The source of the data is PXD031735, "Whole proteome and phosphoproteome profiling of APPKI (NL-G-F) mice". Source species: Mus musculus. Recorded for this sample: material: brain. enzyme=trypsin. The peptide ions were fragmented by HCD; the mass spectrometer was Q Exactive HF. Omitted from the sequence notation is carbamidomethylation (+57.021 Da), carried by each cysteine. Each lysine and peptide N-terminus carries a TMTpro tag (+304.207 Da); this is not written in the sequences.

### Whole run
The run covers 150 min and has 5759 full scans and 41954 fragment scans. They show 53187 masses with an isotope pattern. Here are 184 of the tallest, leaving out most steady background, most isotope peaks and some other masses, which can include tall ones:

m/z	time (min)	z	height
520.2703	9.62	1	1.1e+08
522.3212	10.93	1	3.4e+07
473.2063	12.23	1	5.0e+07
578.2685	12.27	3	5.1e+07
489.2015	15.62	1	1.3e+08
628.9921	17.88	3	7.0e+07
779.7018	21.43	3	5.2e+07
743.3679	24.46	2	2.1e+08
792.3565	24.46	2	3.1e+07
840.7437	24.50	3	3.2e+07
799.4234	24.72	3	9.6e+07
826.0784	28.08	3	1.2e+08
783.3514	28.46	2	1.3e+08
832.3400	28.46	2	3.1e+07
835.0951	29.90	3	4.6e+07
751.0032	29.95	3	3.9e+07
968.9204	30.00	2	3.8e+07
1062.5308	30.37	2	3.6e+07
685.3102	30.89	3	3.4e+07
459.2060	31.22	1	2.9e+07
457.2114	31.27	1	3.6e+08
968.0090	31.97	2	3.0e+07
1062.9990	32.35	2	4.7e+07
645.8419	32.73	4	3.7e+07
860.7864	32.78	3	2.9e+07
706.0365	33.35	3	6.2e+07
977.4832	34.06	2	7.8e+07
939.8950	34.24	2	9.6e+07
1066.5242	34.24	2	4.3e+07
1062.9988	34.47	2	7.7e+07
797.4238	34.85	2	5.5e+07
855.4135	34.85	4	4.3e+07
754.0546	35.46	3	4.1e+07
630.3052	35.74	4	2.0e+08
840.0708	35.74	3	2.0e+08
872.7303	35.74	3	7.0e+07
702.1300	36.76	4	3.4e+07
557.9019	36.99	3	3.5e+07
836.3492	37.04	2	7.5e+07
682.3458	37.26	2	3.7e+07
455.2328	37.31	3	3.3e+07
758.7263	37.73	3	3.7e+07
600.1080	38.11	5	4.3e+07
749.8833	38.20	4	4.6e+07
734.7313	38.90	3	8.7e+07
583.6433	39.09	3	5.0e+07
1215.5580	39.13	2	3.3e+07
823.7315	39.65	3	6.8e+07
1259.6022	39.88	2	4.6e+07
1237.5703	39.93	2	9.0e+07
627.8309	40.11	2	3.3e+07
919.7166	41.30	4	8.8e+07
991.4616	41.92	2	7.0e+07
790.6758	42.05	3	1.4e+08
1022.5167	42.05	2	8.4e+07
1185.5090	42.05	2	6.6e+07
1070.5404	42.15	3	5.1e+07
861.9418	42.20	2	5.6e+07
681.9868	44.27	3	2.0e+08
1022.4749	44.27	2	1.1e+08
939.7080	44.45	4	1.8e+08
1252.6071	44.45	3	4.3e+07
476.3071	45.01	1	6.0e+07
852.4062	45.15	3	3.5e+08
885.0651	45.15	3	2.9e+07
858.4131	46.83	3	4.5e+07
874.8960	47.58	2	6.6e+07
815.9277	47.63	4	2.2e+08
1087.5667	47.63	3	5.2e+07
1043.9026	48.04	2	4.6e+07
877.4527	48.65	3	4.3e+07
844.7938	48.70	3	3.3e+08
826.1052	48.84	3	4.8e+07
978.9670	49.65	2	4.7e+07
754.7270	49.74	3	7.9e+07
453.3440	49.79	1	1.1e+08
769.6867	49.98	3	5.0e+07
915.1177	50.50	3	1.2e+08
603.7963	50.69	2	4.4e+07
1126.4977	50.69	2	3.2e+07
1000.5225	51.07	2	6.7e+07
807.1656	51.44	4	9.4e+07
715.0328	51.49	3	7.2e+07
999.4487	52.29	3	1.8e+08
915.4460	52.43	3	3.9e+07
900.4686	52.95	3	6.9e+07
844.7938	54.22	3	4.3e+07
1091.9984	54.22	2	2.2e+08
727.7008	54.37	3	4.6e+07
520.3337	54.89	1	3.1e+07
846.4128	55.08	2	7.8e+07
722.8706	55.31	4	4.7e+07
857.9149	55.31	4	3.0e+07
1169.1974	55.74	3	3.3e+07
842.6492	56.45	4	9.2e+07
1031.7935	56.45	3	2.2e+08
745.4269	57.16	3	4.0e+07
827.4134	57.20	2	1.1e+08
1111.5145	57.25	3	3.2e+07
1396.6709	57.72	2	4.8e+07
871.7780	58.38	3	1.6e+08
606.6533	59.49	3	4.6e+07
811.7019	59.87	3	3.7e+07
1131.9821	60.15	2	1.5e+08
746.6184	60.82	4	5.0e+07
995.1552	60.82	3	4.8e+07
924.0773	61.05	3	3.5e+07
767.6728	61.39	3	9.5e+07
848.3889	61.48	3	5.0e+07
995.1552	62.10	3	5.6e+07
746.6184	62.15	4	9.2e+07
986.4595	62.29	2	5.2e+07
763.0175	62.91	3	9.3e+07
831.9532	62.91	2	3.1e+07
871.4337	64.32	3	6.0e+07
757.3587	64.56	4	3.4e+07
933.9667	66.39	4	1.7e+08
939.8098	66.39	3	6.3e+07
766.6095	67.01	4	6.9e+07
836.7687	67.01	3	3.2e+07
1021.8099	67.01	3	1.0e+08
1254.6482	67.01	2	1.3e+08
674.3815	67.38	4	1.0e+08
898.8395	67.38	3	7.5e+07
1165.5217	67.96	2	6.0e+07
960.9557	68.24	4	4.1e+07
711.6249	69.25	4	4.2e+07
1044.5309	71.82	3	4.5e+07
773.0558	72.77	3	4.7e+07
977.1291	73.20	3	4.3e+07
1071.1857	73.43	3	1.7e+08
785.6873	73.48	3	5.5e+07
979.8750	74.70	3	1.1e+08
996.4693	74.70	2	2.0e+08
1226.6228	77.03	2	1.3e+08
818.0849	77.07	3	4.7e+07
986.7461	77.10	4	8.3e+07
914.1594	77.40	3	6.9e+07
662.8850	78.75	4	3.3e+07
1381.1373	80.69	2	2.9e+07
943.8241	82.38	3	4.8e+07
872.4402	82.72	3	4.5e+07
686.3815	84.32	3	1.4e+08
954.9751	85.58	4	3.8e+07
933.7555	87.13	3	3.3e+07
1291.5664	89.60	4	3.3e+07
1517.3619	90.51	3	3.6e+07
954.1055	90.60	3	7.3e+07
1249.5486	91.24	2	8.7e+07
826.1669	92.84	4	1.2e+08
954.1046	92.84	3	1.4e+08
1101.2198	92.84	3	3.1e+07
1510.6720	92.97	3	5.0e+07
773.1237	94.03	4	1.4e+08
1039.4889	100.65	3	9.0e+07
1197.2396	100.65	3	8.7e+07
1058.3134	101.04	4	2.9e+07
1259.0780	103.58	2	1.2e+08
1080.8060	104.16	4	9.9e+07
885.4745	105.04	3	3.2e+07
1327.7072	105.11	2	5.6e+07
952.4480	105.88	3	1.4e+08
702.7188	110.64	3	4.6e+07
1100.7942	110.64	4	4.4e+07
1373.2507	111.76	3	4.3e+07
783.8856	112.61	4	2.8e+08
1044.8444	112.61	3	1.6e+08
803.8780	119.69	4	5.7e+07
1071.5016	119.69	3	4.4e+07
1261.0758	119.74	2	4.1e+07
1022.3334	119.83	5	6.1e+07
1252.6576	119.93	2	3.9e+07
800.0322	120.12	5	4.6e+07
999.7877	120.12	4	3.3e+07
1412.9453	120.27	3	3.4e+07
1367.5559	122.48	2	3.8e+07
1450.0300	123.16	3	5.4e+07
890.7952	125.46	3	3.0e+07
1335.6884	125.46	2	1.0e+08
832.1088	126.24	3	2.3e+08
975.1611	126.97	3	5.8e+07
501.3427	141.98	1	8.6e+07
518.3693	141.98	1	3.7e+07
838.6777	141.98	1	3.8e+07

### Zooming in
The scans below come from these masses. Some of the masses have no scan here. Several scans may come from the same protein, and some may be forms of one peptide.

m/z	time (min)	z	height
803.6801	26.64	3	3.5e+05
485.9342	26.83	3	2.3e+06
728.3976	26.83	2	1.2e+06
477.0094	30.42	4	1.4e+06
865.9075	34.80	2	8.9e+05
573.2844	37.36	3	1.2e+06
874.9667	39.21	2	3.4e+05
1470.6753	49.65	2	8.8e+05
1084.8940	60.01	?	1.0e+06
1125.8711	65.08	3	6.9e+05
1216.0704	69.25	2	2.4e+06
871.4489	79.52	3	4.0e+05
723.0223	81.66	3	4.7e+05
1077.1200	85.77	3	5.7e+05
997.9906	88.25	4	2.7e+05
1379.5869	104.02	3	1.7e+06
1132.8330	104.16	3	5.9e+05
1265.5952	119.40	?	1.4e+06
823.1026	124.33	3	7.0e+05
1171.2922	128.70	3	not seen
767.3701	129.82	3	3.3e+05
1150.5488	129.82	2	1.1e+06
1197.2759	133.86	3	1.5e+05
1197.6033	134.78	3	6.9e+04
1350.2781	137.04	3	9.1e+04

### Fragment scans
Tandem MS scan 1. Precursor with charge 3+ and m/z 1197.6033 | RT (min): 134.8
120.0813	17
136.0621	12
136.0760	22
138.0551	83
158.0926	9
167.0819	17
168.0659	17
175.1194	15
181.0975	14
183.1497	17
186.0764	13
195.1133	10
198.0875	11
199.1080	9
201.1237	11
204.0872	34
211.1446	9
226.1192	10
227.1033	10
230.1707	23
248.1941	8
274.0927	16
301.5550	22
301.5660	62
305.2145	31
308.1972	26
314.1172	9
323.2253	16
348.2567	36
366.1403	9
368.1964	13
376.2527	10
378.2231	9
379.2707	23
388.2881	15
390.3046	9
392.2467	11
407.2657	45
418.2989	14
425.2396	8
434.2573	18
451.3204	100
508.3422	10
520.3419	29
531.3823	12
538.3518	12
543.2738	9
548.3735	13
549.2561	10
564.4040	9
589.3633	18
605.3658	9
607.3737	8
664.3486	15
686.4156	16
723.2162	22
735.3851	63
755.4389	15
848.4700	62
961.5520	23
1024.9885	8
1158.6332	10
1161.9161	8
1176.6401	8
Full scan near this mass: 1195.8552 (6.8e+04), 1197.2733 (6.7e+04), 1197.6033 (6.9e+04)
Best hit: ETEALLQSIGISPEPPLVPTPM(ox)S(ph)PS(ph)SK via the M+1 peak (40%); ETEALLQSIGISPEPPLVPT(ph)PM(ox)SPS(ph)SK via the M+1 peak (10%); ETEALLQSIGISPEPPLVPTPM(ox)S(ph)PSS(ph)K via the M+1 peak (10%); ETEALLQSIGIS(ph)PEPPLVPTPM(ox)SPS(ph)SK via the M+1 peak (5%); anything else (35%)
The site of the modification is ambiguous.
Fragment matches (best match):
- y1, 451.3204
- y2, 538.3518
- b1, 434.2573
- b3, 664.3486
- b4, 735.3851
- b5, 848.4700
- b6, 961.5520
- b8, 1176.6401
- y2-H2O, 520.3419
- y3-H3PO4, 607.3737
- b8-H2O, 1158.6332
- internal PPL, 308.1972
- internal PPLV, 407.2657
- internal PPLVPT, 605.3658
- intact tag, 305.2145

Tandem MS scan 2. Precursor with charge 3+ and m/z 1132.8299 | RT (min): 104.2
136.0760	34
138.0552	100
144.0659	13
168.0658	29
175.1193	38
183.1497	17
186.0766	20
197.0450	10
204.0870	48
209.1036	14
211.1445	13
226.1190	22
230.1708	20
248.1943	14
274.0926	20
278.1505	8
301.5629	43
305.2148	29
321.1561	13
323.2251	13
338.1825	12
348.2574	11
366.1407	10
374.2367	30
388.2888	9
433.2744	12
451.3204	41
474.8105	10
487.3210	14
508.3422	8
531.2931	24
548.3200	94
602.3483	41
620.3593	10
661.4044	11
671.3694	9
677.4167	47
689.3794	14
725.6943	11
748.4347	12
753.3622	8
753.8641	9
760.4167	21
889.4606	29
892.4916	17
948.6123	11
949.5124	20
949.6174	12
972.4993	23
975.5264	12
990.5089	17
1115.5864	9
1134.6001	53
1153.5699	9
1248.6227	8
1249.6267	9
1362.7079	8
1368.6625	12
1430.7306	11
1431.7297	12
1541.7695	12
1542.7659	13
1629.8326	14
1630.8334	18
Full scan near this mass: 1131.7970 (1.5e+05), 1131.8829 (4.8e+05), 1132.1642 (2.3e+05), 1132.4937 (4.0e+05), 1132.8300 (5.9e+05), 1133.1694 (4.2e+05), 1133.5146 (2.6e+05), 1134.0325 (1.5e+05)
Best hit: S(ph)LDSAETYSQHAQSLDGT(ph)M(ox)GSSIPLYR via the M+2 peak (40%); S(ph)LDSAETYSQHAQS(ph)LDGTM(ox)GSSIPLYR via the M+2 peak (25%); SLDS(ph)AETYSQHAQSLDGT(ph)M(ox)GSSIPLYR via the M+2 peak (10%); SLDS(ph)AETYSQHAQS(ph)LDGTM(ox)GSSIPLYR via the M+2 peak (10%); anything else (15%)
The site of the modification is ambiguous.
Fragment matches (best match):
- y1, 175.1193
- y2, 338.1825
- y4, 548.3200
- y5, 661.4044
- y6, 748.4347
- y8, 892.4916
- y2-NH3, 321.1561
- y4-NH3, 531.2931
- y9-CH4SO, 975.5264
- b2-H3PO4, 487.3210
- b3-H3PO4, 602.3483
- b4-H3PO4, 689.3794
- b5-H3PO4, 760.4167
- b6-H3PO4, 889.4606
- b7-H3PO4, 990.5089
- b8-H3PO4, 1153.5699
- b10-H3PO4, 1368.6625
- b11-H3PO4++, 753.3622
- immonium Y, 136.0760
- intact tag, 305.2148
- b11-H3PO4++ M+1, 753.8641

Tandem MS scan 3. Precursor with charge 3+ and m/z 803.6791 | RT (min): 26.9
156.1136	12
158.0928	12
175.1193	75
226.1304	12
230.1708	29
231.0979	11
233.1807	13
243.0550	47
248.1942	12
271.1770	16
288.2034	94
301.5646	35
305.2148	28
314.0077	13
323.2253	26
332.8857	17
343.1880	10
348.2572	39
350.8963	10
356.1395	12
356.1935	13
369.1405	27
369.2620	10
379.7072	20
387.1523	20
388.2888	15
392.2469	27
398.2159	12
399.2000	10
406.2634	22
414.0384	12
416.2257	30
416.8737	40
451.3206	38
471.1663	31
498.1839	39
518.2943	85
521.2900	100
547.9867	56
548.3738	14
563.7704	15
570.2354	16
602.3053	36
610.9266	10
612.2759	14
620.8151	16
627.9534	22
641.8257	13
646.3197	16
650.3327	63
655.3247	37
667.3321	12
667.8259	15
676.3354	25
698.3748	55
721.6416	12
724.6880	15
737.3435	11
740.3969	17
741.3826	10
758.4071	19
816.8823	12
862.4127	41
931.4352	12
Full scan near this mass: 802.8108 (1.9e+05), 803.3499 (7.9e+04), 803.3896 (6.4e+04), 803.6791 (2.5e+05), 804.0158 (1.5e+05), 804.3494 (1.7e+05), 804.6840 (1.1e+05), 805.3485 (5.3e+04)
Best hit: TDEPDS(ph)PS(ph)SRDWRPGSR (50%); TDEPDS(ph)PSS(ph)RDWRPGSR (50%)
The site of the modification is ambiguous.
Fragment matches (best match):
- y1, 175.1193
- y4, 416.2257
- y6, 758.4071
- y6++, 379.7072
- b1, 406.2634
- b2, 521.2900
- b3, 650.3327
- b5, 862.4127
- y1-NH3, 158.0928
- y4-H2O, 398.2159
- y4-NH3, 399.2000
- y6-H2O, 740.3969
- y6-NH3, 741.3826
- y11-H3PO4++, 641.8257
- b6-H3PO4, 931.4352
- intact tag, 305.2148

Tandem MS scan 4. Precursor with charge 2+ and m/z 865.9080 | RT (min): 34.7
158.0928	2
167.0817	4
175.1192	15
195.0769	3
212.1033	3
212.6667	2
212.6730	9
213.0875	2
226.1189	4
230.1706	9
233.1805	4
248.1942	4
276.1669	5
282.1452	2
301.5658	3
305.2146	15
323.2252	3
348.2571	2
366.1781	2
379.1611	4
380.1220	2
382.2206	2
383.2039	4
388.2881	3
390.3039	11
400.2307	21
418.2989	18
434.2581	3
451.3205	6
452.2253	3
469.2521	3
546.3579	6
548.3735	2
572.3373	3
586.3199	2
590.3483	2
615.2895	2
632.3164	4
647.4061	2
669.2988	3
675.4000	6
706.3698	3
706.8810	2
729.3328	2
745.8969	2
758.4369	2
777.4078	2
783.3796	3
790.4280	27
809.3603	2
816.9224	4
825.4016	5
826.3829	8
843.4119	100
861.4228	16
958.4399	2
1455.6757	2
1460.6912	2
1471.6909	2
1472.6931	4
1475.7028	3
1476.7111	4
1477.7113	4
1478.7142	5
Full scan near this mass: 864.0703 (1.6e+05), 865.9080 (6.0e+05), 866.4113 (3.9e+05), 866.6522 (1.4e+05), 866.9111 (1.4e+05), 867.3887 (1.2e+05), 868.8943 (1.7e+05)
Best hit: LQEDPNYS(ph)PQR (99%)
Fragment matches:
- y1, 175.1192
- y3, 400.2307
- b1, 418.2989
- b2, 546.3579
- b3, 675.4000
- b4, 790.4280
- y1-NH3, 158.0928
- y3-H2O, 382.2206
- y3-NH3, 383.2039
- y4-H3PO4, 469.2521
- y5-H3PO4, 632.3164
- y7-H3PO4, 843.4119
- y8-H3PO4, 958.4399
- a1, 390.3039
- a3, 647.4061
- p-H3PO4++, 816.9224
- internal PN, 212.1033
- internal DP, 213.0875
- internal PQ, 226.1189
- intact tag, 305.2146

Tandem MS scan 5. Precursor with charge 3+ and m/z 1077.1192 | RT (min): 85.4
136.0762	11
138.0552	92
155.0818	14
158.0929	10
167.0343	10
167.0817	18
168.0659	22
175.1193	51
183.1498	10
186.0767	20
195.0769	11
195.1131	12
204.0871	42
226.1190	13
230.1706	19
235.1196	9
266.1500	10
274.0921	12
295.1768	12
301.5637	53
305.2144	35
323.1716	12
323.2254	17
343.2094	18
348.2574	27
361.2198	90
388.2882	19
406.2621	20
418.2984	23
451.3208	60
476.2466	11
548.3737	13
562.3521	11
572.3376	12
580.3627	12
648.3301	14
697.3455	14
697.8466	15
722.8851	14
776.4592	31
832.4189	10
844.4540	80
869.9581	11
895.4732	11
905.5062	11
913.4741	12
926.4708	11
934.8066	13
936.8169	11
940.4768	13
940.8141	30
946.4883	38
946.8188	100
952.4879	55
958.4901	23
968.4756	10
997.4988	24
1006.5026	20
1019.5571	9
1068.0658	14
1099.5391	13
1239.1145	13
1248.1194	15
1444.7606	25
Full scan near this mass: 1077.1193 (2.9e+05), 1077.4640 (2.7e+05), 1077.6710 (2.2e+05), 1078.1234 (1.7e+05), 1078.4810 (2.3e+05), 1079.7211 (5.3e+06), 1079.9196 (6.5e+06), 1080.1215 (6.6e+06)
Best hit: ISRDELS(ph)LEDS(ph)S(ph)RGES(ph)PVTADVSR (80%); anything else (20%)
Fragment matches:
- y1, 175.1193
- y3, 361.2198
- y4, 476.2466
- y6, 648.3301
- y8, 844.4540
- b1, 418.2984
- b4, 776.4592
- b5, 905.5062
- y1-NH3, 158.0929
- y3-H2O, 343.2094
- y9-H3PO4, 913.4741
- y11-H3PO4, 1099.5391
- b10-H3PO4, 1444.7606
- b10-H3PO4++, 722.8851
- intact tag, 305.2144

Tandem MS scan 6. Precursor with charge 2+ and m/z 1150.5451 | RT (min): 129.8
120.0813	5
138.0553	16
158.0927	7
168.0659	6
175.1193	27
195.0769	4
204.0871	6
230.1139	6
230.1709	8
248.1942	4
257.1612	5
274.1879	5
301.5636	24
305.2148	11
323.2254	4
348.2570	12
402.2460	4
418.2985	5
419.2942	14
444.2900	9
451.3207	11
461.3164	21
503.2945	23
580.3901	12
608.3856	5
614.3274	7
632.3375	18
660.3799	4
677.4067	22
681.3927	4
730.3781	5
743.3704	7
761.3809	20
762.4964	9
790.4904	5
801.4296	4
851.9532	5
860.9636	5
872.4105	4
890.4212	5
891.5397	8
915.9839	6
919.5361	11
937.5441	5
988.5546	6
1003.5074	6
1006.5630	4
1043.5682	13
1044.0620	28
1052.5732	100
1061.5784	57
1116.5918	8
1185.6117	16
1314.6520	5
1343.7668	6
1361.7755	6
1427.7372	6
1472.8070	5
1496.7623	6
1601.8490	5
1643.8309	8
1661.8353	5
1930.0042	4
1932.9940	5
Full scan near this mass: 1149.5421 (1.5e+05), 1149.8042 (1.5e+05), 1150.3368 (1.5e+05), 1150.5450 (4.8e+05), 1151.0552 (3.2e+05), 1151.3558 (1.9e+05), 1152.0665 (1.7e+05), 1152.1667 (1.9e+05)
Best hit: RFS(ph)IES(ph)LLEEETQVR (99%)
Fragment matches:
- y1, 175.1193
- y2, 274.1879
- y3, 402.2460
- y4, 503.2945
- y5, 632.3375
- y6, 761.3809
- y7, 890.4212
- y8, 1003.5074
- y9, 1116.5918
- b1, 461.3164
- b2, 608.3856
- y1-NH3, 158.0927
- y2-NH3, 257.1612
- y5-H2O, 614.3274
- y6-H2O, 743.3704
- y7-H2O, 872.4105
- y10-H3PO4, 1185.6117
- y11-H3PO4, 1314.6520
- y12-H3PO4, 1427.7372
- b3-H3PO4, 677.4067
- b4-H3PO4, 790.4904
- b5-H3PO4, 919.5361
- a2, 580.3901
- immonium F, 120.0813
- intact tag, 305.2148

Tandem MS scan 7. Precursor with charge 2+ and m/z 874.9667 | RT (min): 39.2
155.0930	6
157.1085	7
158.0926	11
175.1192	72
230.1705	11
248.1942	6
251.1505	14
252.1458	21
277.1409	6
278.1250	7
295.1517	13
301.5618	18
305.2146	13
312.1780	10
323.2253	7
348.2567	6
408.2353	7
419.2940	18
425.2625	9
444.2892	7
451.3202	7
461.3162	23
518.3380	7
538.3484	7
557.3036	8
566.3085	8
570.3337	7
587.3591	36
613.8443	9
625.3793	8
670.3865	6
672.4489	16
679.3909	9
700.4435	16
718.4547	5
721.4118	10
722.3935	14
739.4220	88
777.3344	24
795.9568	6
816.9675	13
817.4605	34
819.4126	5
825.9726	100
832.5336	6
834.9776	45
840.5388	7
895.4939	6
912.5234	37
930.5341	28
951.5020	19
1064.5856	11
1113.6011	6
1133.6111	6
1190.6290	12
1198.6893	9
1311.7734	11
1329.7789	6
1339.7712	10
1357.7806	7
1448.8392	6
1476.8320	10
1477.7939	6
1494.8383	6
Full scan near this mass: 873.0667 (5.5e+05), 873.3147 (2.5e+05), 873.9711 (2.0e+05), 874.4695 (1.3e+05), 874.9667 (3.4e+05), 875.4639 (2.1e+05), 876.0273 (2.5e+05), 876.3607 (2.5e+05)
Best hit: RGS(ph)LPDNSILHR (90%)
Fragment matches:
- y1, 175.1192
- y2, 312.1780
- y3, 425.2625
- y4, 538.3484
- y5, 625.3793
- y6, 739.4220
- y8, 951.5020
- y9, 1064.5856
- b1, 461.3162
- b2, 518.3380
- y1-H2O, 157.1085
- y1-NH3, 158.0926
- y2-NH3, 295.1517
- y3-NH3, 408.2353
- y6-H2O, 721.4118
- y6-NH3, 722.3935
- y10-H3PO4, 1133.6111
- y11-H3PO4, 1190.6290
- b3-H3PO4, 587.3591
- b4-H3PO4, 700.4435
- b6-H3PO4, 912.5234
- b8-H3PO4, 1113.6011
- b8-H3PO4++, 557.3036
- b9-H3PO4++, 613.8443
- b10-H3PO4, 1339.7712
- b10-H3PO4++, 670.3865
- b11-H3PO4, 1476.8320
- p-H3PO4++, 825.9726
- internal LH, 251.1505
- intact tag, 305.2146

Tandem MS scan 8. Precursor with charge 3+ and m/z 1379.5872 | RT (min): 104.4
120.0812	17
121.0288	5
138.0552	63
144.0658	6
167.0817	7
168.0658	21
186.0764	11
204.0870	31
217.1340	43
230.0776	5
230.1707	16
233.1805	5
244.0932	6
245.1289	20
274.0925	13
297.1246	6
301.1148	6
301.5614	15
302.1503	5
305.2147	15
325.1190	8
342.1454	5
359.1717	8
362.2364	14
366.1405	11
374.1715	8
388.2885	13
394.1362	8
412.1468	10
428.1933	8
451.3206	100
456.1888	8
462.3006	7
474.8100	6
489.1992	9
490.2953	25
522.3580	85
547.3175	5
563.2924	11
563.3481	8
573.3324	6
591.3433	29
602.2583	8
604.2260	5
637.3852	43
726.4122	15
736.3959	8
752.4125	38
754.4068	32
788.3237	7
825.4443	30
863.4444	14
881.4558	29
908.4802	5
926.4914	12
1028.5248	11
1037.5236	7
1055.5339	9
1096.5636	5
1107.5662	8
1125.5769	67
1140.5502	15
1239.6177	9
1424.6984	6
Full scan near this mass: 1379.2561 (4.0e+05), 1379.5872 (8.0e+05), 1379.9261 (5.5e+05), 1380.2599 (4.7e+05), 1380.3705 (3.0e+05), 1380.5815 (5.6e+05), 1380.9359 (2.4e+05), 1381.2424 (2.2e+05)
Best hit: no peptide assigned

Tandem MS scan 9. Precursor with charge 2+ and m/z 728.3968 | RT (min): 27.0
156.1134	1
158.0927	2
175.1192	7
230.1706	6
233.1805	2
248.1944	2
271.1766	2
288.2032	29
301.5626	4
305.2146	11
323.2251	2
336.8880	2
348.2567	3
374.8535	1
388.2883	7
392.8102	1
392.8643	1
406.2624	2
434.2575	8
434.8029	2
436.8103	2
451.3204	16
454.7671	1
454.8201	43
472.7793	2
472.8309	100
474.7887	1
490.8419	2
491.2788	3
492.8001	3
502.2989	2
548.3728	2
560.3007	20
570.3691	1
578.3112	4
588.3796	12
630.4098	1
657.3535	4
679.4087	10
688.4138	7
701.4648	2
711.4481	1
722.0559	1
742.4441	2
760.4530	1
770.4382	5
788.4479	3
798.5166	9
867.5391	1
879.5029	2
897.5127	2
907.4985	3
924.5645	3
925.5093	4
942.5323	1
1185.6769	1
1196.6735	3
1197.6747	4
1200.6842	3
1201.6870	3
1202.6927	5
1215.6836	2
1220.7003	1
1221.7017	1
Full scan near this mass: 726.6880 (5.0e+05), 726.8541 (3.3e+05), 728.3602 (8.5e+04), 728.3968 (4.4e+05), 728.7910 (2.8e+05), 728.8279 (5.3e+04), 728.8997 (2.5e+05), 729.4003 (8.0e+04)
Best hit: EGS(ph)PLHK (99%)
Fragment matches:
- y1, 451.3204
- y2, 588.3796
- y3, 701.4648
- y4, 798.5166
- b1, 434.2575
- b2, 491.2788
- y2-H2O, 570.3691
- y5-H3PO4, 867.5391
- y6-H3PO4, 924.5645
- b3-H3PO4, 560.3007
- b4-H3PO4, 657.3535
- b5-H3PO4, 770.4382
- b6-H3PO4, 907.4985
- a1, 406.2624
- p-H3PO4++, 679.4087
- intact tag, 305.2146

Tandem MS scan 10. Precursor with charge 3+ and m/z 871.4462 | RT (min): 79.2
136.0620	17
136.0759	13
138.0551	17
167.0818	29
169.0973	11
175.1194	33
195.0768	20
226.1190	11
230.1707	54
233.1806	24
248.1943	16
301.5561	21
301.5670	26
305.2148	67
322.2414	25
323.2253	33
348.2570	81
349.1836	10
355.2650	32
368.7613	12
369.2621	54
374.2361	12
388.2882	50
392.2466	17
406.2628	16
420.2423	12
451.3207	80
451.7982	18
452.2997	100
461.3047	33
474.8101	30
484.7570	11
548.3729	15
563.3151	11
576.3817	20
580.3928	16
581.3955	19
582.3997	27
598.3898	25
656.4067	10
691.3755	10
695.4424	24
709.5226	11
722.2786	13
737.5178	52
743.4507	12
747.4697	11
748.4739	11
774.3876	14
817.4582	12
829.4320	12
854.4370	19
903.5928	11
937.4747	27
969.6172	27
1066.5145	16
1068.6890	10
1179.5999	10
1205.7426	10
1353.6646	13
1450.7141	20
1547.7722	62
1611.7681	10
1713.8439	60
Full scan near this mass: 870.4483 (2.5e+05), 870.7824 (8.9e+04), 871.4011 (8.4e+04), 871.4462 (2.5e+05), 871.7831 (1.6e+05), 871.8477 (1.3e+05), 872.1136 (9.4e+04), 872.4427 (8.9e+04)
Best hit: KPS(ph)PPSSLEM(ox)YQTLSSR (90%)
Fragment matches:
- y1, 175.1194
- y3, 349.1836
- y5, 563.3151
- y6, 691.3755
- y7, 854.4370
- y14, 1611.7681
- b1, 737.5178
- b1++, 369.2621
- y8-CH4SO, 937.4747
- y9-CH4SO, 1066.5145
- y10-CH4SO, 1179.5999
- y12-CH4SO, 1353.6646
- y13-CH4SO, 1450.7141
- y14-CH4SO, 1547.7722
- b3-H3PO4, 903.5928
- b3-H3PO4++, 452.2997
- a1, 709.5226
- immonium Y, 136.0759
- intact tag, 305.2148

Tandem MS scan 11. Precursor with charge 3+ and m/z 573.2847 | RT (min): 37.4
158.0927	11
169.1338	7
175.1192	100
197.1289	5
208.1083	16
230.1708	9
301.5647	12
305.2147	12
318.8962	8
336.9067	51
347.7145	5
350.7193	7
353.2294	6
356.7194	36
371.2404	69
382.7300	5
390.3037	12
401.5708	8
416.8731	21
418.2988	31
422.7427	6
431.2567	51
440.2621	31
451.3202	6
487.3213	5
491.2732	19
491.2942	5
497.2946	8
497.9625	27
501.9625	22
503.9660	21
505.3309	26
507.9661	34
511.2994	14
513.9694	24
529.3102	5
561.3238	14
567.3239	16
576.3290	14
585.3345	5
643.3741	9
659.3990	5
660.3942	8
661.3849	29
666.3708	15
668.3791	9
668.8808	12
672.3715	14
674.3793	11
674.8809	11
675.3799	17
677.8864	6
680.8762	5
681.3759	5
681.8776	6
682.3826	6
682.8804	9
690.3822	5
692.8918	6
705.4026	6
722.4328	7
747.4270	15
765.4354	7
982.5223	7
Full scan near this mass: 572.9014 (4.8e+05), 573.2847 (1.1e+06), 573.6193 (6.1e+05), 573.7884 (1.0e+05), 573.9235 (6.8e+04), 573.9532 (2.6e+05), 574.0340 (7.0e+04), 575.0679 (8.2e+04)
Best hit: LSSS(ph)PPRAS(ph)PVR (85%); LSS(ph)SPPRAS(ph)PVR (10%)
The site of the modification is ambiguous.
Fragment matches (best match):
- y1, 175.1192
- y3, 371.2404
- b1, 418.2988
- b2, 505.3309
- y1-NH3, 158.0927
- y3-H2O, 353.2294
- y4-H3PO4, 440.2621
- y5-H3PO4, 511.2994
- y7-H3PO4++, 382.7300
- y8-H3PO4++, 431.2567
- b2-H2O, 487.3213
- b4-H3PO4, 661.3849
- a1, 390.3037
- intact tag, 305.2147

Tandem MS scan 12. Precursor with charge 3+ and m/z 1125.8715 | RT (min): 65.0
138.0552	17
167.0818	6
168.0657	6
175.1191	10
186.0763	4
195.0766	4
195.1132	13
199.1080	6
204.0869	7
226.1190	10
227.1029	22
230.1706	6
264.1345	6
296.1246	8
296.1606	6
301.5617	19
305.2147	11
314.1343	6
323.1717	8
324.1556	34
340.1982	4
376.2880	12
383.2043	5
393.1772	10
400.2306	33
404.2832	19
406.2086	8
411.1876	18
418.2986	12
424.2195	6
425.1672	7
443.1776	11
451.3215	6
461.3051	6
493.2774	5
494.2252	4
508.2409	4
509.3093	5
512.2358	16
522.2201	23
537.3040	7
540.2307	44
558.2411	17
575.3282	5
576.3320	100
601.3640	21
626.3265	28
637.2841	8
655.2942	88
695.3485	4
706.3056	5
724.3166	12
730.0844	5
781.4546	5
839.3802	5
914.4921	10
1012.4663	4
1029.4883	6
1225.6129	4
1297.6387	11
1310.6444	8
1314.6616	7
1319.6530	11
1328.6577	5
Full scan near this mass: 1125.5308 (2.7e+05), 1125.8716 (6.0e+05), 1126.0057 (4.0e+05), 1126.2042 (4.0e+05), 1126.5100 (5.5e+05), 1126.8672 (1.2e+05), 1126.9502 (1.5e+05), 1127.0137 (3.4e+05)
Best hit: VGDPPQTLPEEPM(ox)EVQGAERTS(ph)PEPQR via the M+1 peak (75%); VGDPPQT(ph)LPEEPM(ox)EVQGAERTSPEPQR via the M+1 peak (10%); anything else (15%)
The site of the modification is ambiguous.
Fragment matches (best match):
- y1, 175.1191
- y3, 400.2306
- y5, 626.3265
- b1, 404.2832
- b2, 461.3051
- b3, 576.3320
- y3-NH3, 383.2043
- y6-H3PO4, 695.3485
- a1, 376.2880
- internal PPQ, 323.1717
- internal PEP, 324.1556
- internal PPQT, 424.2195
- internal PPQTL, 537.3040
- intact tag, 305.2147

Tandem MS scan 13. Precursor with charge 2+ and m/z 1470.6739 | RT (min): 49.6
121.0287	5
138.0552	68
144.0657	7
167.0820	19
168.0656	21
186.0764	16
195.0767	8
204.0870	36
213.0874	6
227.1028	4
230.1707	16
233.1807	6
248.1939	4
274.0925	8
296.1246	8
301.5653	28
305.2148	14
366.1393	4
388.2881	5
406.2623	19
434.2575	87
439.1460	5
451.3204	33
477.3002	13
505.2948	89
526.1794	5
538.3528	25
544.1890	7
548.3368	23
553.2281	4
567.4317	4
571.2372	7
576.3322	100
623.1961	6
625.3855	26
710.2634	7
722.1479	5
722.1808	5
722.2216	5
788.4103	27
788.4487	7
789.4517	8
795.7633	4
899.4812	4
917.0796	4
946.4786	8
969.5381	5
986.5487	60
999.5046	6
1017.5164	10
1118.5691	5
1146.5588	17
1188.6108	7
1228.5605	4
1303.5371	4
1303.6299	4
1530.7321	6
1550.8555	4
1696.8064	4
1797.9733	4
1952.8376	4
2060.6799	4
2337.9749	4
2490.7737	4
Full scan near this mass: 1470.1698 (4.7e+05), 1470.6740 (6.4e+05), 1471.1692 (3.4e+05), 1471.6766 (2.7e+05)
Best hit: EAAPDTGAEPS(ph)PEDSDPTYSSK via the M+1 peak (99%)
Fragment matches:
- y1, 451.3204
- y2, 538.3528
- y3, 625.3855
- y4, 788.4487
- y6, 986.5487
- y8, 1188.6108
- y9, 1303.6299
- b1, 434.2575
- b2, 505.2948
- b3, 576.3322
- b5, 788.4103
- b7, 946.4786
- b8, 1017.5164
- b9, 1146.5588
- b8-H2O, 999.5046
- a1, 406.2623
- a2, 477.3002
- a3, 548.3368
- a9, 1118.5691
- internal PD, 213.0874
- internal EP, 227.1028
- internal PEDSD, 544.1890
- internal PDTGAE, 571.2372
- intact tag, 305.2148
- y4 M+1, 789.4517

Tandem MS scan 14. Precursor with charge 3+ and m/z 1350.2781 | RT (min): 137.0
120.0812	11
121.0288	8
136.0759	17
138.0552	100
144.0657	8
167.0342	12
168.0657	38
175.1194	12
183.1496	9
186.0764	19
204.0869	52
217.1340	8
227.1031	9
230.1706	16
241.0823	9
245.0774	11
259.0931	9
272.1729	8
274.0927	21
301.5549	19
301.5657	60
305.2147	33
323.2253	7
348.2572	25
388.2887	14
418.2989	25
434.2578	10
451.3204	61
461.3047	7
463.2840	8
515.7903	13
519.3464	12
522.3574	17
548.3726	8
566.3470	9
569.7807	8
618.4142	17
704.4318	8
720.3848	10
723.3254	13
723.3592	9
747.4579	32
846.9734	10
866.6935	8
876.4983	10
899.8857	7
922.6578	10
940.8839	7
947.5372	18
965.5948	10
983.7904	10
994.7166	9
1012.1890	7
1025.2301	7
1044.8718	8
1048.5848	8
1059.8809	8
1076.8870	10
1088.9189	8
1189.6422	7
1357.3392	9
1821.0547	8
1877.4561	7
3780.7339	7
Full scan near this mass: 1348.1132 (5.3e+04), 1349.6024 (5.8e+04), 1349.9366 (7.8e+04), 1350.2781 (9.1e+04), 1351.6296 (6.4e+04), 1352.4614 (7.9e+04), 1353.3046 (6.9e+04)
Best hit: LTVEEATASVSEGGGLQGISM(ox)KDS(ph)DEEDEEDD via the M+2 peak (15%); LTVEEATASVSEGGGLQGIS(ph)M(ox)KDSDEEDEEDD via the M+2 peak (15%); LTVEEATASVS(ph)EGGGLQGISM(ox)KDSDEEDEEDD via the M+2 peak (10%); LTVEEATAS(ph)VSEGGGLQGISM(ox)KDSDEEDEEDD via the M+2 peak (10%); anything else (50%)
The site of the modification is ambiguous.
Fragment matches (best match):
- b1, 418.2989
- b2, 519.3464
- b3, 618.4142
- b4, 747.4579
- b5, 876.4983
- b6, 947.5372
- b7, 1048.5848
- b30-H2O, 3780.7339
- intact tag, 305.2147

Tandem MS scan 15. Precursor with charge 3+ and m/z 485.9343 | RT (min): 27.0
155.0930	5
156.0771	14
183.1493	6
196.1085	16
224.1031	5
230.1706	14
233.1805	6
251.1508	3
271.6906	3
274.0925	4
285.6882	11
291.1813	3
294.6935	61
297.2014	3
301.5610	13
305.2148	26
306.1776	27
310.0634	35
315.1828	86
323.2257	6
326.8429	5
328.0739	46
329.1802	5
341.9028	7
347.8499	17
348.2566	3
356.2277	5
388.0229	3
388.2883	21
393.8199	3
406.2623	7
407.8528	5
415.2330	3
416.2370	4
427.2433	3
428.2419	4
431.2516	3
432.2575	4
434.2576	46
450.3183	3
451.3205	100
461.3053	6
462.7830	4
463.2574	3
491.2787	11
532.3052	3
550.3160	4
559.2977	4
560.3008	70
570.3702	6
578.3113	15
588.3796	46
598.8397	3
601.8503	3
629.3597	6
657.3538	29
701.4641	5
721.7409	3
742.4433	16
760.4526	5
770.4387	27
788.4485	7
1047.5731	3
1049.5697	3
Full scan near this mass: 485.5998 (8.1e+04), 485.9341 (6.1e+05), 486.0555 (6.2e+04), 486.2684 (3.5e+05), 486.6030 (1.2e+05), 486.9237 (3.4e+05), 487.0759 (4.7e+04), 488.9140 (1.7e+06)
Same neutral mass as scan 9, at another charge and at about the same time. Recurring here: that scan's b1, b2, y1, y2 and y3.
Best hit: EGS(ph)PLHK (99%)
Fragment matches:
- y1, 451.3205
- y2, 588.3796
- y2++, 294.6935
- y3, 701.4641
- b1, 434.2576
- b2, 491.2787
- y2-H2O, 570.3702
- y6-H3PO4++, 462.7830
- b3-H3PO4, 560.3008
- b4-H3PO4, 657.3538
- b5-H3PO4, 770.4387
- a1, 406.2623
- internal LH, 251.1508
- intact tag, 305.2148

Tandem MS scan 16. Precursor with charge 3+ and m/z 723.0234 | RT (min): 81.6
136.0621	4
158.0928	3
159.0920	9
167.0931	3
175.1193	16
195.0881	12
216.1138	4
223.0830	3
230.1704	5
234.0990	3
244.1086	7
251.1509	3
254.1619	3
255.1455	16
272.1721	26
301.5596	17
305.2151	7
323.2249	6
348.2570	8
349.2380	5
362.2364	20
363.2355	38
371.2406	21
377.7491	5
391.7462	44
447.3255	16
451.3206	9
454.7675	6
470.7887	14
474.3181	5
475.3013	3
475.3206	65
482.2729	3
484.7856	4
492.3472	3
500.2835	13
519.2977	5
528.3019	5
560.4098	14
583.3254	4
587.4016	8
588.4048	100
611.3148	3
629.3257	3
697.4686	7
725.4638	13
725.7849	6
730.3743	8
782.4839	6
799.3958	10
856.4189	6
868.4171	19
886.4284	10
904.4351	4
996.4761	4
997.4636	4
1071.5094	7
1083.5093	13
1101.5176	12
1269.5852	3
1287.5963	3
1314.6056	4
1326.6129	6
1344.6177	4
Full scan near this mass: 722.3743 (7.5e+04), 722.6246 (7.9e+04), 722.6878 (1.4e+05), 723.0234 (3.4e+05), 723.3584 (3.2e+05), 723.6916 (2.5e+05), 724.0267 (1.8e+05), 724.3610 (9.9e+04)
Best hit: GLLHGWS(ph)QSSTEEVPR (70%); GLLHGWSQSS(ph)TEEVPR (20%); GLLHGWSQS(ph)STEEVPR (5%)
The site of the modification is ambiguous.
Fragment matches (best match):
- y1, 175.1193
- y2, 272.1721
- y3, 371.2406
- y4, 500.2835
- y5, 629.3257
- y6, 730.3743
- y8, 904.4351
- b1, 362.2364
- b2, 475.3206
- b3, 588.4048
- b4, 725.4638
- b4++, 363.2355
- b5, 782.4839
- b5++, 391.7462
- b6++, 484.7856
- y1-NH3, 158.0928
- y2-H2O, 254.1619
- y2-NH3, 255.1455
- y4-H2O, 482.2729
- y5-H2O, 611.3148
- y7-H2O, 799.3958
- y8-H2O, 886.4284
- y10-H3PO4, 1101.5176
- y11-H3PO4, 1287.5963
- y12-H3PO4, 1344.6177
- b7-H3PO4++, 519.2977
- b8-H3PO4++, 583.3254
- a2, 447.3255
- a3, 560.4098
- a4, 697.4686
- internal HG-CO, 167.0931
- internal HG, 195.0881
- internal GW-CO, 216.1138
- internal GW, 244.1086
- internal LH, 251.1509
- immonium W, 159.0920
- intact tag, 305.2151

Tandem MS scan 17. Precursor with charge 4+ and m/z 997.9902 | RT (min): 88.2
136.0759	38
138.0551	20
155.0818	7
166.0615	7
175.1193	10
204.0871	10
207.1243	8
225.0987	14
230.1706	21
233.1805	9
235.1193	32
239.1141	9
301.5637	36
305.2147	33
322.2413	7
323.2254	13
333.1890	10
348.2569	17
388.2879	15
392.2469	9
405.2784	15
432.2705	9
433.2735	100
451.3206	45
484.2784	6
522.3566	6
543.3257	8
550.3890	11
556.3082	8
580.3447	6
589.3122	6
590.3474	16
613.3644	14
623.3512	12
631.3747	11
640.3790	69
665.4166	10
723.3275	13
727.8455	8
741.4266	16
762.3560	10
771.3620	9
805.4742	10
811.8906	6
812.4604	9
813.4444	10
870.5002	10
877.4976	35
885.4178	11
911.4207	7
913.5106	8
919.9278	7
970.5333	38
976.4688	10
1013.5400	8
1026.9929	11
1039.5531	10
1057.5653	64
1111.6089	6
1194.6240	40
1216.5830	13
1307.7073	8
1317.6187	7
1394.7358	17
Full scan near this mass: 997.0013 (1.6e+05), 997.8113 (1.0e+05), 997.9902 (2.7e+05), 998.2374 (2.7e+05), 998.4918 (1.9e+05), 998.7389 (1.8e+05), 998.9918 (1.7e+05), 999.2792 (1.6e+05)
Best hit: QPT(ph)AEGSGSDTHSVESLTAQNLSLHSGTATPPLTGR (80%); QPTAEGS(ph)GSDTHSVESLTAQNLSLHSGTATPPLTGR (15%)
The site of the modification is ambiguous.
Fragment matches (best match):
- y1, 175.1193
- y3, 333.1890
- y5, 543.3257
- y6, 640.3790
- y7, 741.4266
- y8, 812.4604
- y9, 913.5106
- y10, 970.5333
- y11, 1057.5653
- y12, 1194.6240
- y13, 1307.7073
- y14, 1394.7358
- b1, 433.2735
- b5, 911.4207
- y6-NH3, 623.3512
- y11-H2O, 1039.5531
- b3-H3PO4, 613.3644
- b5-H3PO4, 813.4444
- b10-H3PO4, 1216.5830
- b11-H3PO4, 1317.6187
- b12-H3PO4++, 727.8455
- b13-H3PO4++, 771.3620
- b15-H3PO4++, 885.4178
- a1, 405.2784
- internal HS, 225.0987
- internal TH, 239.1141
- intact tag, 305.2147

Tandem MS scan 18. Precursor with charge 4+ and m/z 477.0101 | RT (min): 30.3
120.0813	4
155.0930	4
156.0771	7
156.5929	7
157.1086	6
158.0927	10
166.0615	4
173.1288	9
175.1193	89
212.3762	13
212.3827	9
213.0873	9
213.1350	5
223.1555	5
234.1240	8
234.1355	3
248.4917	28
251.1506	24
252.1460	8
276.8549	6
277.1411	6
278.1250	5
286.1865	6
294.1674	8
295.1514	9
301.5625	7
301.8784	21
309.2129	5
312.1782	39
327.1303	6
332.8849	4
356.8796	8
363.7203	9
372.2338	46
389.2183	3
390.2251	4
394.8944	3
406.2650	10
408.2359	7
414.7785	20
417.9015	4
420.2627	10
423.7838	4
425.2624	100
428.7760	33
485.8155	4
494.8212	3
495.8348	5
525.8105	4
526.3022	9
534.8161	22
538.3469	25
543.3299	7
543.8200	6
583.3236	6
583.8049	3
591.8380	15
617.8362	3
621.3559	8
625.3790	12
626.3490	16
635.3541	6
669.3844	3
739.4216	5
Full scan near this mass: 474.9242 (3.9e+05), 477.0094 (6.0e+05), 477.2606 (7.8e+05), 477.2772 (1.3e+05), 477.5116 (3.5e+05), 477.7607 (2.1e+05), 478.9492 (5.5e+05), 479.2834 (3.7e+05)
Against scan 7, the neutral mass is about 156.09 Da heavier. The peaks in common include scan 7's y1, y2, y3, y4, y5 and y6.
Best hit: RRGS(ph)LPDNSILHR (99%)
Fragment matches:
- y1, 175.1193
- y2, 312.1782
- y2++, 156.5929
- y3, 425.2624
- y3++, 213.1350
- y4, 538.3469
- y5, 625.3790
- y6, 739.4216
- b2++, 309.2129
- b7++, 583.8049
- y1-H2O, 157.1086
- y1-NH3, 158.0927
- y2-H2O, 294.1674
- y2-NH3, 295.1514
- y3-NH3, 408.2359
- b4-H3PO4++, 372.2338
- b5-H3PO4++, 428.7760
- b7-H3PO4++, 534.8161
- b8-H3PO4++, 591.8380
- b9-H3PO4++, 635.3541
- internal PD, 213.0873
- internal LH-CO, 223.1555
- internal LH, 251.1506
- internal PDN, 327.1303

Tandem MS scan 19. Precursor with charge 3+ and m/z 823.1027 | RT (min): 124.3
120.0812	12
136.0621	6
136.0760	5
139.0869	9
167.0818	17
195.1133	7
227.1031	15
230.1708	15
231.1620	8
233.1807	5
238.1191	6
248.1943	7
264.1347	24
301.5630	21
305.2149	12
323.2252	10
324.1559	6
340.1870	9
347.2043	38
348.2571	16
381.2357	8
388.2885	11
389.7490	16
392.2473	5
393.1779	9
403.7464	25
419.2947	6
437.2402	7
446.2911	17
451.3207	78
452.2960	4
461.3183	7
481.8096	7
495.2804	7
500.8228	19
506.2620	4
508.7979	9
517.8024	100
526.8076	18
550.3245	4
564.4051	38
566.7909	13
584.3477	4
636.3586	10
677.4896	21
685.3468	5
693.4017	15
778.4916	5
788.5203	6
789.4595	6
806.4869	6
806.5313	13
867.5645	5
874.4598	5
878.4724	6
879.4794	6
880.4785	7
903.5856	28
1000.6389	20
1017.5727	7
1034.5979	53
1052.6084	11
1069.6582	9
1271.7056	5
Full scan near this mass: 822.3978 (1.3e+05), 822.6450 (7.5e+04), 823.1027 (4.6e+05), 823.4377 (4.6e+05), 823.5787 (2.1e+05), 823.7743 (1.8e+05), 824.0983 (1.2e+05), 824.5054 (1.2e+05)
Best hit: RYS(ph)LIDPAS(ph)PPELLK (99%)
Fragment matches:
- y1, 451.3207
- y2, 564.4051
- y3, 677.4896
- y4, 806.5313
- y5, 903.5856
- y5++, 452.2960
- y6, 1000.6389
- y6++, 500.8228
- b1, 461.3183
- b1++, 231.1620
- b6++, 566.7909
- y4-H2O, 788.5203
- y7-H3PO4, 1069.6582
- b3-H3PO4, 693.4017
- b3-H3PO4++, 347.2043
- b4-H3PO4, 806.4869
- b4-H3PO4++, 403.7464
- b6-H3PO4, 1034.5979
- b6-H3PO4++, 517.8024
- b9-H3PO4++, 685.3468
- internal PP, 195.1133
- internal PE, 227.1031
- internal PPE, 324.1559
- internal PEL, 340.1870
- internal PPEL, 437.2402
- internal PPELL, 550.3245
- immonium Y, 136.0760
- intact tag, 305.2149

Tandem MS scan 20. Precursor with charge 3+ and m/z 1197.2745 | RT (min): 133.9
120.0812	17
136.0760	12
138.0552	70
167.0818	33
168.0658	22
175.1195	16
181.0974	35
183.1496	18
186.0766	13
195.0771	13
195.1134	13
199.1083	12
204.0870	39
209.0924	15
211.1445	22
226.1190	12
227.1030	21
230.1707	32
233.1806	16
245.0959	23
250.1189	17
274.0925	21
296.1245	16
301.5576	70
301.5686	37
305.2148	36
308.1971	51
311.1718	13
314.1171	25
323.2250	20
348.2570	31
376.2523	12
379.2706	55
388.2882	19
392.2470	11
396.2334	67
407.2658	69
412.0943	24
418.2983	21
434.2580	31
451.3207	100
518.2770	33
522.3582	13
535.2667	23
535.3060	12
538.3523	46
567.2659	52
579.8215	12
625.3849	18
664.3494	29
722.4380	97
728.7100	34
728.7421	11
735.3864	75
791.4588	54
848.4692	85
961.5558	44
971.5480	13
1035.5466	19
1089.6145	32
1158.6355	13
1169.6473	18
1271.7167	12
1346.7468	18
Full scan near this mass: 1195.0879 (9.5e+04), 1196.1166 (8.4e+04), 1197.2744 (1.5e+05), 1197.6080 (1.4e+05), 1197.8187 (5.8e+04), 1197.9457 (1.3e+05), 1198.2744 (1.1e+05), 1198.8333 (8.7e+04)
Best hit: ETEALLQSIGIS(ph)PEPPLVPTPM(ox)S(ph)PSSK (60%); ETEALLQSIGISPEPPLVPT(ph)PM(ox)S(ph)PSSK (25%); ETEALLQS(ph)IGISPEPPLVPTPM(ox)S(ph)PSSK (10%)
The site of the modification is ambiguous.
Fragment matches (best match):
- y1, 451.3207
- y2, 538.3523
- y3, 625.3849
- y4, 722.4380
- y7++, 567.2659
- b1, 434.2580
- b2, 535.3060
- b3, 664.3494
- b4, 735.3864
- b5, 848.4692
- b6, 961.5558
- b7, 1089.6145
- b10, 1346.7468
- y5-H3PO4, 791.4588
- y5-H3PO4++, 396.2334
- y7-H3PO4, 1035.5466
- y7-H3PO4++, 518.2770
- y7-CH4SO++, 535.2667
- b8-H2O, 1158.6355
- b9-H2O, 1271.7167
- internal PT-H2O, 181.0974
- internal PL-CO, 183.1496
- internal PP, 195.1134
- internal PT, 199.1083
- internal PE-H2O, 209.0924
- internal PL, 211.1445
- internal PE, 227.1030
- internal PM(ox), 245.0959
- internal PPL, 308.1971
- internal PPLV, 407.2658
- internal PM(ox)S(ph), 412.0943
- intact tag, 305.2148

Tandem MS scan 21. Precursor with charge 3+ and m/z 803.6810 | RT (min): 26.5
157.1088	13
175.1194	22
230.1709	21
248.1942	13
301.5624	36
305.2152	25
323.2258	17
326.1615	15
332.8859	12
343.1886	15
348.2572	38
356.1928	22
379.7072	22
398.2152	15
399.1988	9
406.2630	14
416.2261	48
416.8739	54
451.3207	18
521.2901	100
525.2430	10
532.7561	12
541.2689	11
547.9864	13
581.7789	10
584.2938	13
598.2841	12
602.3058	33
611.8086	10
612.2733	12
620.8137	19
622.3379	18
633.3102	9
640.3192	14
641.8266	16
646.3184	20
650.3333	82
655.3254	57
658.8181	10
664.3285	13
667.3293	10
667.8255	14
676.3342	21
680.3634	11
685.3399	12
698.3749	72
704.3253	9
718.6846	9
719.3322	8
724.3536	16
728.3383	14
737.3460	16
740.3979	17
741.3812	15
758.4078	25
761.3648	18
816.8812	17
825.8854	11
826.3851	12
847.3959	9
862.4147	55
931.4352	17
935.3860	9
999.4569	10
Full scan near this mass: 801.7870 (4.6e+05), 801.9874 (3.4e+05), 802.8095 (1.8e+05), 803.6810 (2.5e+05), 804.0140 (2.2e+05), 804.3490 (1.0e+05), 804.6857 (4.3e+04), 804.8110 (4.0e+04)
Best hit: TDEPDS(ph)PS(ph)SRDWRPGSR (50%); TDEPDS(ph)PSS(ph)RDWRPGSR (50%)
The site of the modification is ambiguous.
Fragment matches (best match):
- y1, 175.1194
- y4, 416.2261
- y6, 758.4078
- y6++, 379.7072
- b1, 406.2630
- b2, 521.2901
- b3, 650.3333
- b5, 862.4147
- y1-H2O, 157.1088
- y4-H2O, 398.2152
- y4-NH3, 399.1988
- y6-H2O, 740.3979
- y6-NH3, 741.3812
- y11-H3PO4++, 641.8266
- b6-H3PO4, 931.4352
- a3, 622.3379
- intact tag, 305.2152

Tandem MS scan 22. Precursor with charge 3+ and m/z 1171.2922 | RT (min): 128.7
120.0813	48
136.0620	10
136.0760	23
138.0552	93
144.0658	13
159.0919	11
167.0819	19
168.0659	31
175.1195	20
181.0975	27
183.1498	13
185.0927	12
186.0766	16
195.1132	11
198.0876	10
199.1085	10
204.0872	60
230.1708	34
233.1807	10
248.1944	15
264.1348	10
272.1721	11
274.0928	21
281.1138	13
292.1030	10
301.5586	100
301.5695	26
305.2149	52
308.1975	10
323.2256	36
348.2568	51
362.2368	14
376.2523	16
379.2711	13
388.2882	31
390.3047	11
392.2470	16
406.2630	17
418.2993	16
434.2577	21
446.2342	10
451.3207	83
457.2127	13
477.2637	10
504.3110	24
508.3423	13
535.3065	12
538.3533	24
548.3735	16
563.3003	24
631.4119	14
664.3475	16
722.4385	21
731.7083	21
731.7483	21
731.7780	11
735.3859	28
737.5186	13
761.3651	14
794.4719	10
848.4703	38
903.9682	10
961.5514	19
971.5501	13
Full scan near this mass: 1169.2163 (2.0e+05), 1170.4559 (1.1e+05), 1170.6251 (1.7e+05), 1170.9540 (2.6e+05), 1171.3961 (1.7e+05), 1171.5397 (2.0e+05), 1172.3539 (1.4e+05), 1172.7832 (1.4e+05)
Best hit: ETEALLQS(ph)IGISPEPPLVPTPM(ox)SPSSK via the M+2 peak (35%); ETEALLQSIGISPEPPLVPTPM(ox)S(ph)PSSK via the M+2 peak (20%); ETEALLQSIGIS(ph)PEPPLVPTPM(ox)SPSSK via the M+2 peak (15%); ETEALLQSIGISPEPPLVPT(ph)PM(ox)SPSSK via the M+2 peak (10%); anything else (20%)
The site of the modification is ambiguous.
Fragment matches (best match):
- y1, 451.3207
- y2, 538.3533
- y4, 722.4385
- b1, 434.2577
- b2, 535.3065
- b3, 664.3475
- b4, 735.3859
- b5, 848.4703
- b6, 961.5514
- a1, 406.2630
- intact tag, 305.2149

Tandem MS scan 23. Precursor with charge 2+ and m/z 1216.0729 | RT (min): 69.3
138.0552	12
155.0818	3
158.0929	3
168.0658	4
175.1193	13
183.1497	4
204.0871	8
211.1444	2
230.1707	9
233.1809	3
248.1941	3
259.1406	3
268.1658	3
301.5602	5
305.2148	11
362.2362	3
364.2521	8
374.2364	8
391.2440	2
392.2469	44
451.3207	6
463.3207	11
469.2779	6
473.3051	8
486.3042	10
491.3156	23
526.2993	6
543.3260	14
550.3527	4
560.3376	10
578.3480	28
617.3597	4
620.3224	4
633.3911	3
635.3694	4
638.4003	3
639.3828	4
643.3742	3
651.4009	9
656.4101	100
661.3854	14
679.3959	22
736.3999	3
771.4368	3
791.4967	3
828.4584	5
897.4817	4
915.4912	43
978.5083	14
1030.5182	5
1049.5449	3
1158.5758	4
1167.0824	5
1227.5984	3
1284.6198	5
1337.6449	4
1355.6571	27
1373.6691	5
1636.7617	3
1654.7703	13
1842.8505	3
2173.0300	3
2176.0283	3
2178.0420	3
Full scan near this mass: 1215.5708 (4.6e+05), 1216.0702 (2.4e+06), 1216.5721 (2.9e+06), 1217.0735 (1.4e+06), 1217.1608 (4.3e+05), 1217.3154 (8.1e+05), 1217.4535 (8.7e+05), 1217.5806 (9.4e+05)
Best hit: SVSTPSDAGS(ph)QDSGDLGPLTR (99%)
Fragment matches:
- y1, 175.1193
- y4, 486.3042
- y5, 543.3260
- y6, 656.4101
- y7, 771.4368
- y8, 828.4584
- y9, 915.4912
- y10, 1030.5182
- y11, 1158.5758
- b1, 392.2469
- b2, 491.3156
- b3, 578.3480
- b4, 679.3959
- b7, 978.5083
- b8, 1049.5449
- y1-NH3, 158.0929
- y2-NH3, 259.1406
- y4-NH3, 469.2779
- y5-NH3, 526.2993
- y6-H2O, 638.4003
- y6-NH3, 639.3828
- y9-H2O, 897.4817
- y12-H3PO4, 1227.5984
- y13-H3PO4, 1284.6198
- y14-H3PO4, 1355.6571
- y17-H3PO4, 1654.7703
- y19-H3PO4, 1842.8505
- b2-H2O, 473.3051
- b3-H2O, 560.3376
- b4-H2O, 661.3854
- a1, 364.2521
- a2, 463.3207
- a3, 550.3527
- a4, 651.4009
- p-H3PO4++, 1167.0824
- internal GP, 155.0818
- internal PL-CO, 183.1497
- internal PL, 211.1444
- internal LGP, 268.1658
- intact tag, 305.2148

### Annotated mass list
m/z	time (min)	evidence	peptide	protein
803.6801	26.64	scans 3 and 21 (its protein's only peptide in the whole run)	TDEPDS(ph)PS(ph)SRDWRPGSR (site uncertain)	Dixdc1 (rests on one peptide)
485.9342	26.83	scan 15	EGS(ph)PLHK	Clip2
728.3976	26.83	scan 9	EGS(ph)PLHK	Clip2
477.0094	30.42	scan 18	RRGS(ph)LPDNSILHR	Sorbs2
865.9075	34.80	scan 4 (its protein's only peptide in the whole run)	LQEDPNYS(ph)PQR	Bag6 (rests on one peptide)
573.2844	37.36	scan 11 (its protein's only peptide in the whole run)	LSSS(ph)PPRAS(ph)PVR (site uncertain)	Usp20 (rests on one peptide)
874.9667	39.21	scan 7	RGS(ph)LPDNSILHR	Sorbs2
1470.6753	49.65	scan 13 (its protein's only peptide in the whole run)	EAAPDTGAEPS(ph)PEDSDPTYSSK via the M+1 peak	Ccar2 (rests on one peptide)
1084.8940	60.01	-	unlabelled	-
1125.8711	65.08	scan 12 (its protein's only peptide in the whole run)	VGDPPQTLPEEPM(ox)EVQGAERTS(ph)PEPQR via the M+1 peak (site uncertain)	Bag6 (rests on one peptide)
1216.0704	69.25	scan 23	SVSTPSDAGS(ph)QDSGDLGPLTR	Dync1i1
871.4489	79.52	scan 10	KPS(ph)PPSSLEM(ox)YQTLSSR	Stim2
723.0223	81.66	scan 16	GLLHGWS(ph)QSSTEEVPR (site uncertain)	Sorbs2
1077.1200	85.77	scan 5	ISRDELS(ph)LEDS(ph)S(ph)RGES(ph)PVTADVSR (uncertain)	Stim2, if the peptide is right
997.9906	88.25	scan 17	QPT(ph)AEGSGSDTHSVESLTAQNLSLHSGTATPPLTGR (site uncertain)	Clip2
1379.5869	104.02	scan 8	unlabelled	-
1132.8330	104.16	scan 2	S(ph)LDSAETYSQHAQSLDGT(ph)M(ox)GSSIPLYR via the M+2 peak (site uncertain)	Sorbs2
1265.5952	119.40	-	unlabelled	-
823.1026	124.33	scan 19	RYS(ph)LIDPAS(ph)PPELLK	Clip2
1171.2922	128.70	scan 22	ETEALLQS(ph)IGISPEPPLVPTPM(ox)SPSSK via the M+2 peak (site uncertain)	Dync1i1
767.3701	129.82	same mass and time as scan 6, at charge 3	RFS(ph)IES(ph)LLEEETQVR	Sorbs2
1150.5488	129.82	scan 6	RFS(ph)IES(ph)LLEEETQVR	Sorbs2
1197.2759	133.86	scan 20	ETEALLQSIGIS(ph)PEPPLVPTPM(ox)S(ph)PSSK (site uncertain)	Dync1i1
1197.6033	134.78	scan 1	ETEALLQSIGISPEPPLVPTPM(ox)S(ph)PS(ph)SK via the M+1 peak (only a guess)	Dync1i1, if the peptide is right
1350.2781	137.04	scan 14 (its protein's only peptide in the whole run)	LTVEEATASVSEGGGLQGISM(ox)KDS(ph)DEEDEEDD via the M+2 peak (only a guess)	Cadps, if the peptide is right (rests on one peptide)

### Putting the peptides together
- Scans 2, 6, 7, 16 and 18: 5 peptides of Sorbin and SH3 domain-containing protein 2 (Sorbs2, Q3UTJ2). These scans cover residues 130-156, 568-583, 628-642 and 826-838 of its 1180 residues.
- Scans 4 and 12: 2 peptides of Large proline-rich protein BAG6 (Bag6, Q9Z1R2). These scans cover residues 965-991 and 1132-1142 of its 1154 residues.
- Scans 9, 15, 17 and 19: 3 peptides of CAP-Gly domain-containing linker protein 2 (Clip2, Q9Z0H8). These scans cover residues 41-47, 149-184 and 972-986 of its 1047 residues.
- Scans 20, 22 and 23: 2 peptides of Cytoplasmic dynein 1 intermediate chain 1 (Dync1i1, O88485). These scans cover residues 58-105 of its 628 residues. Scan 1 may belong here too.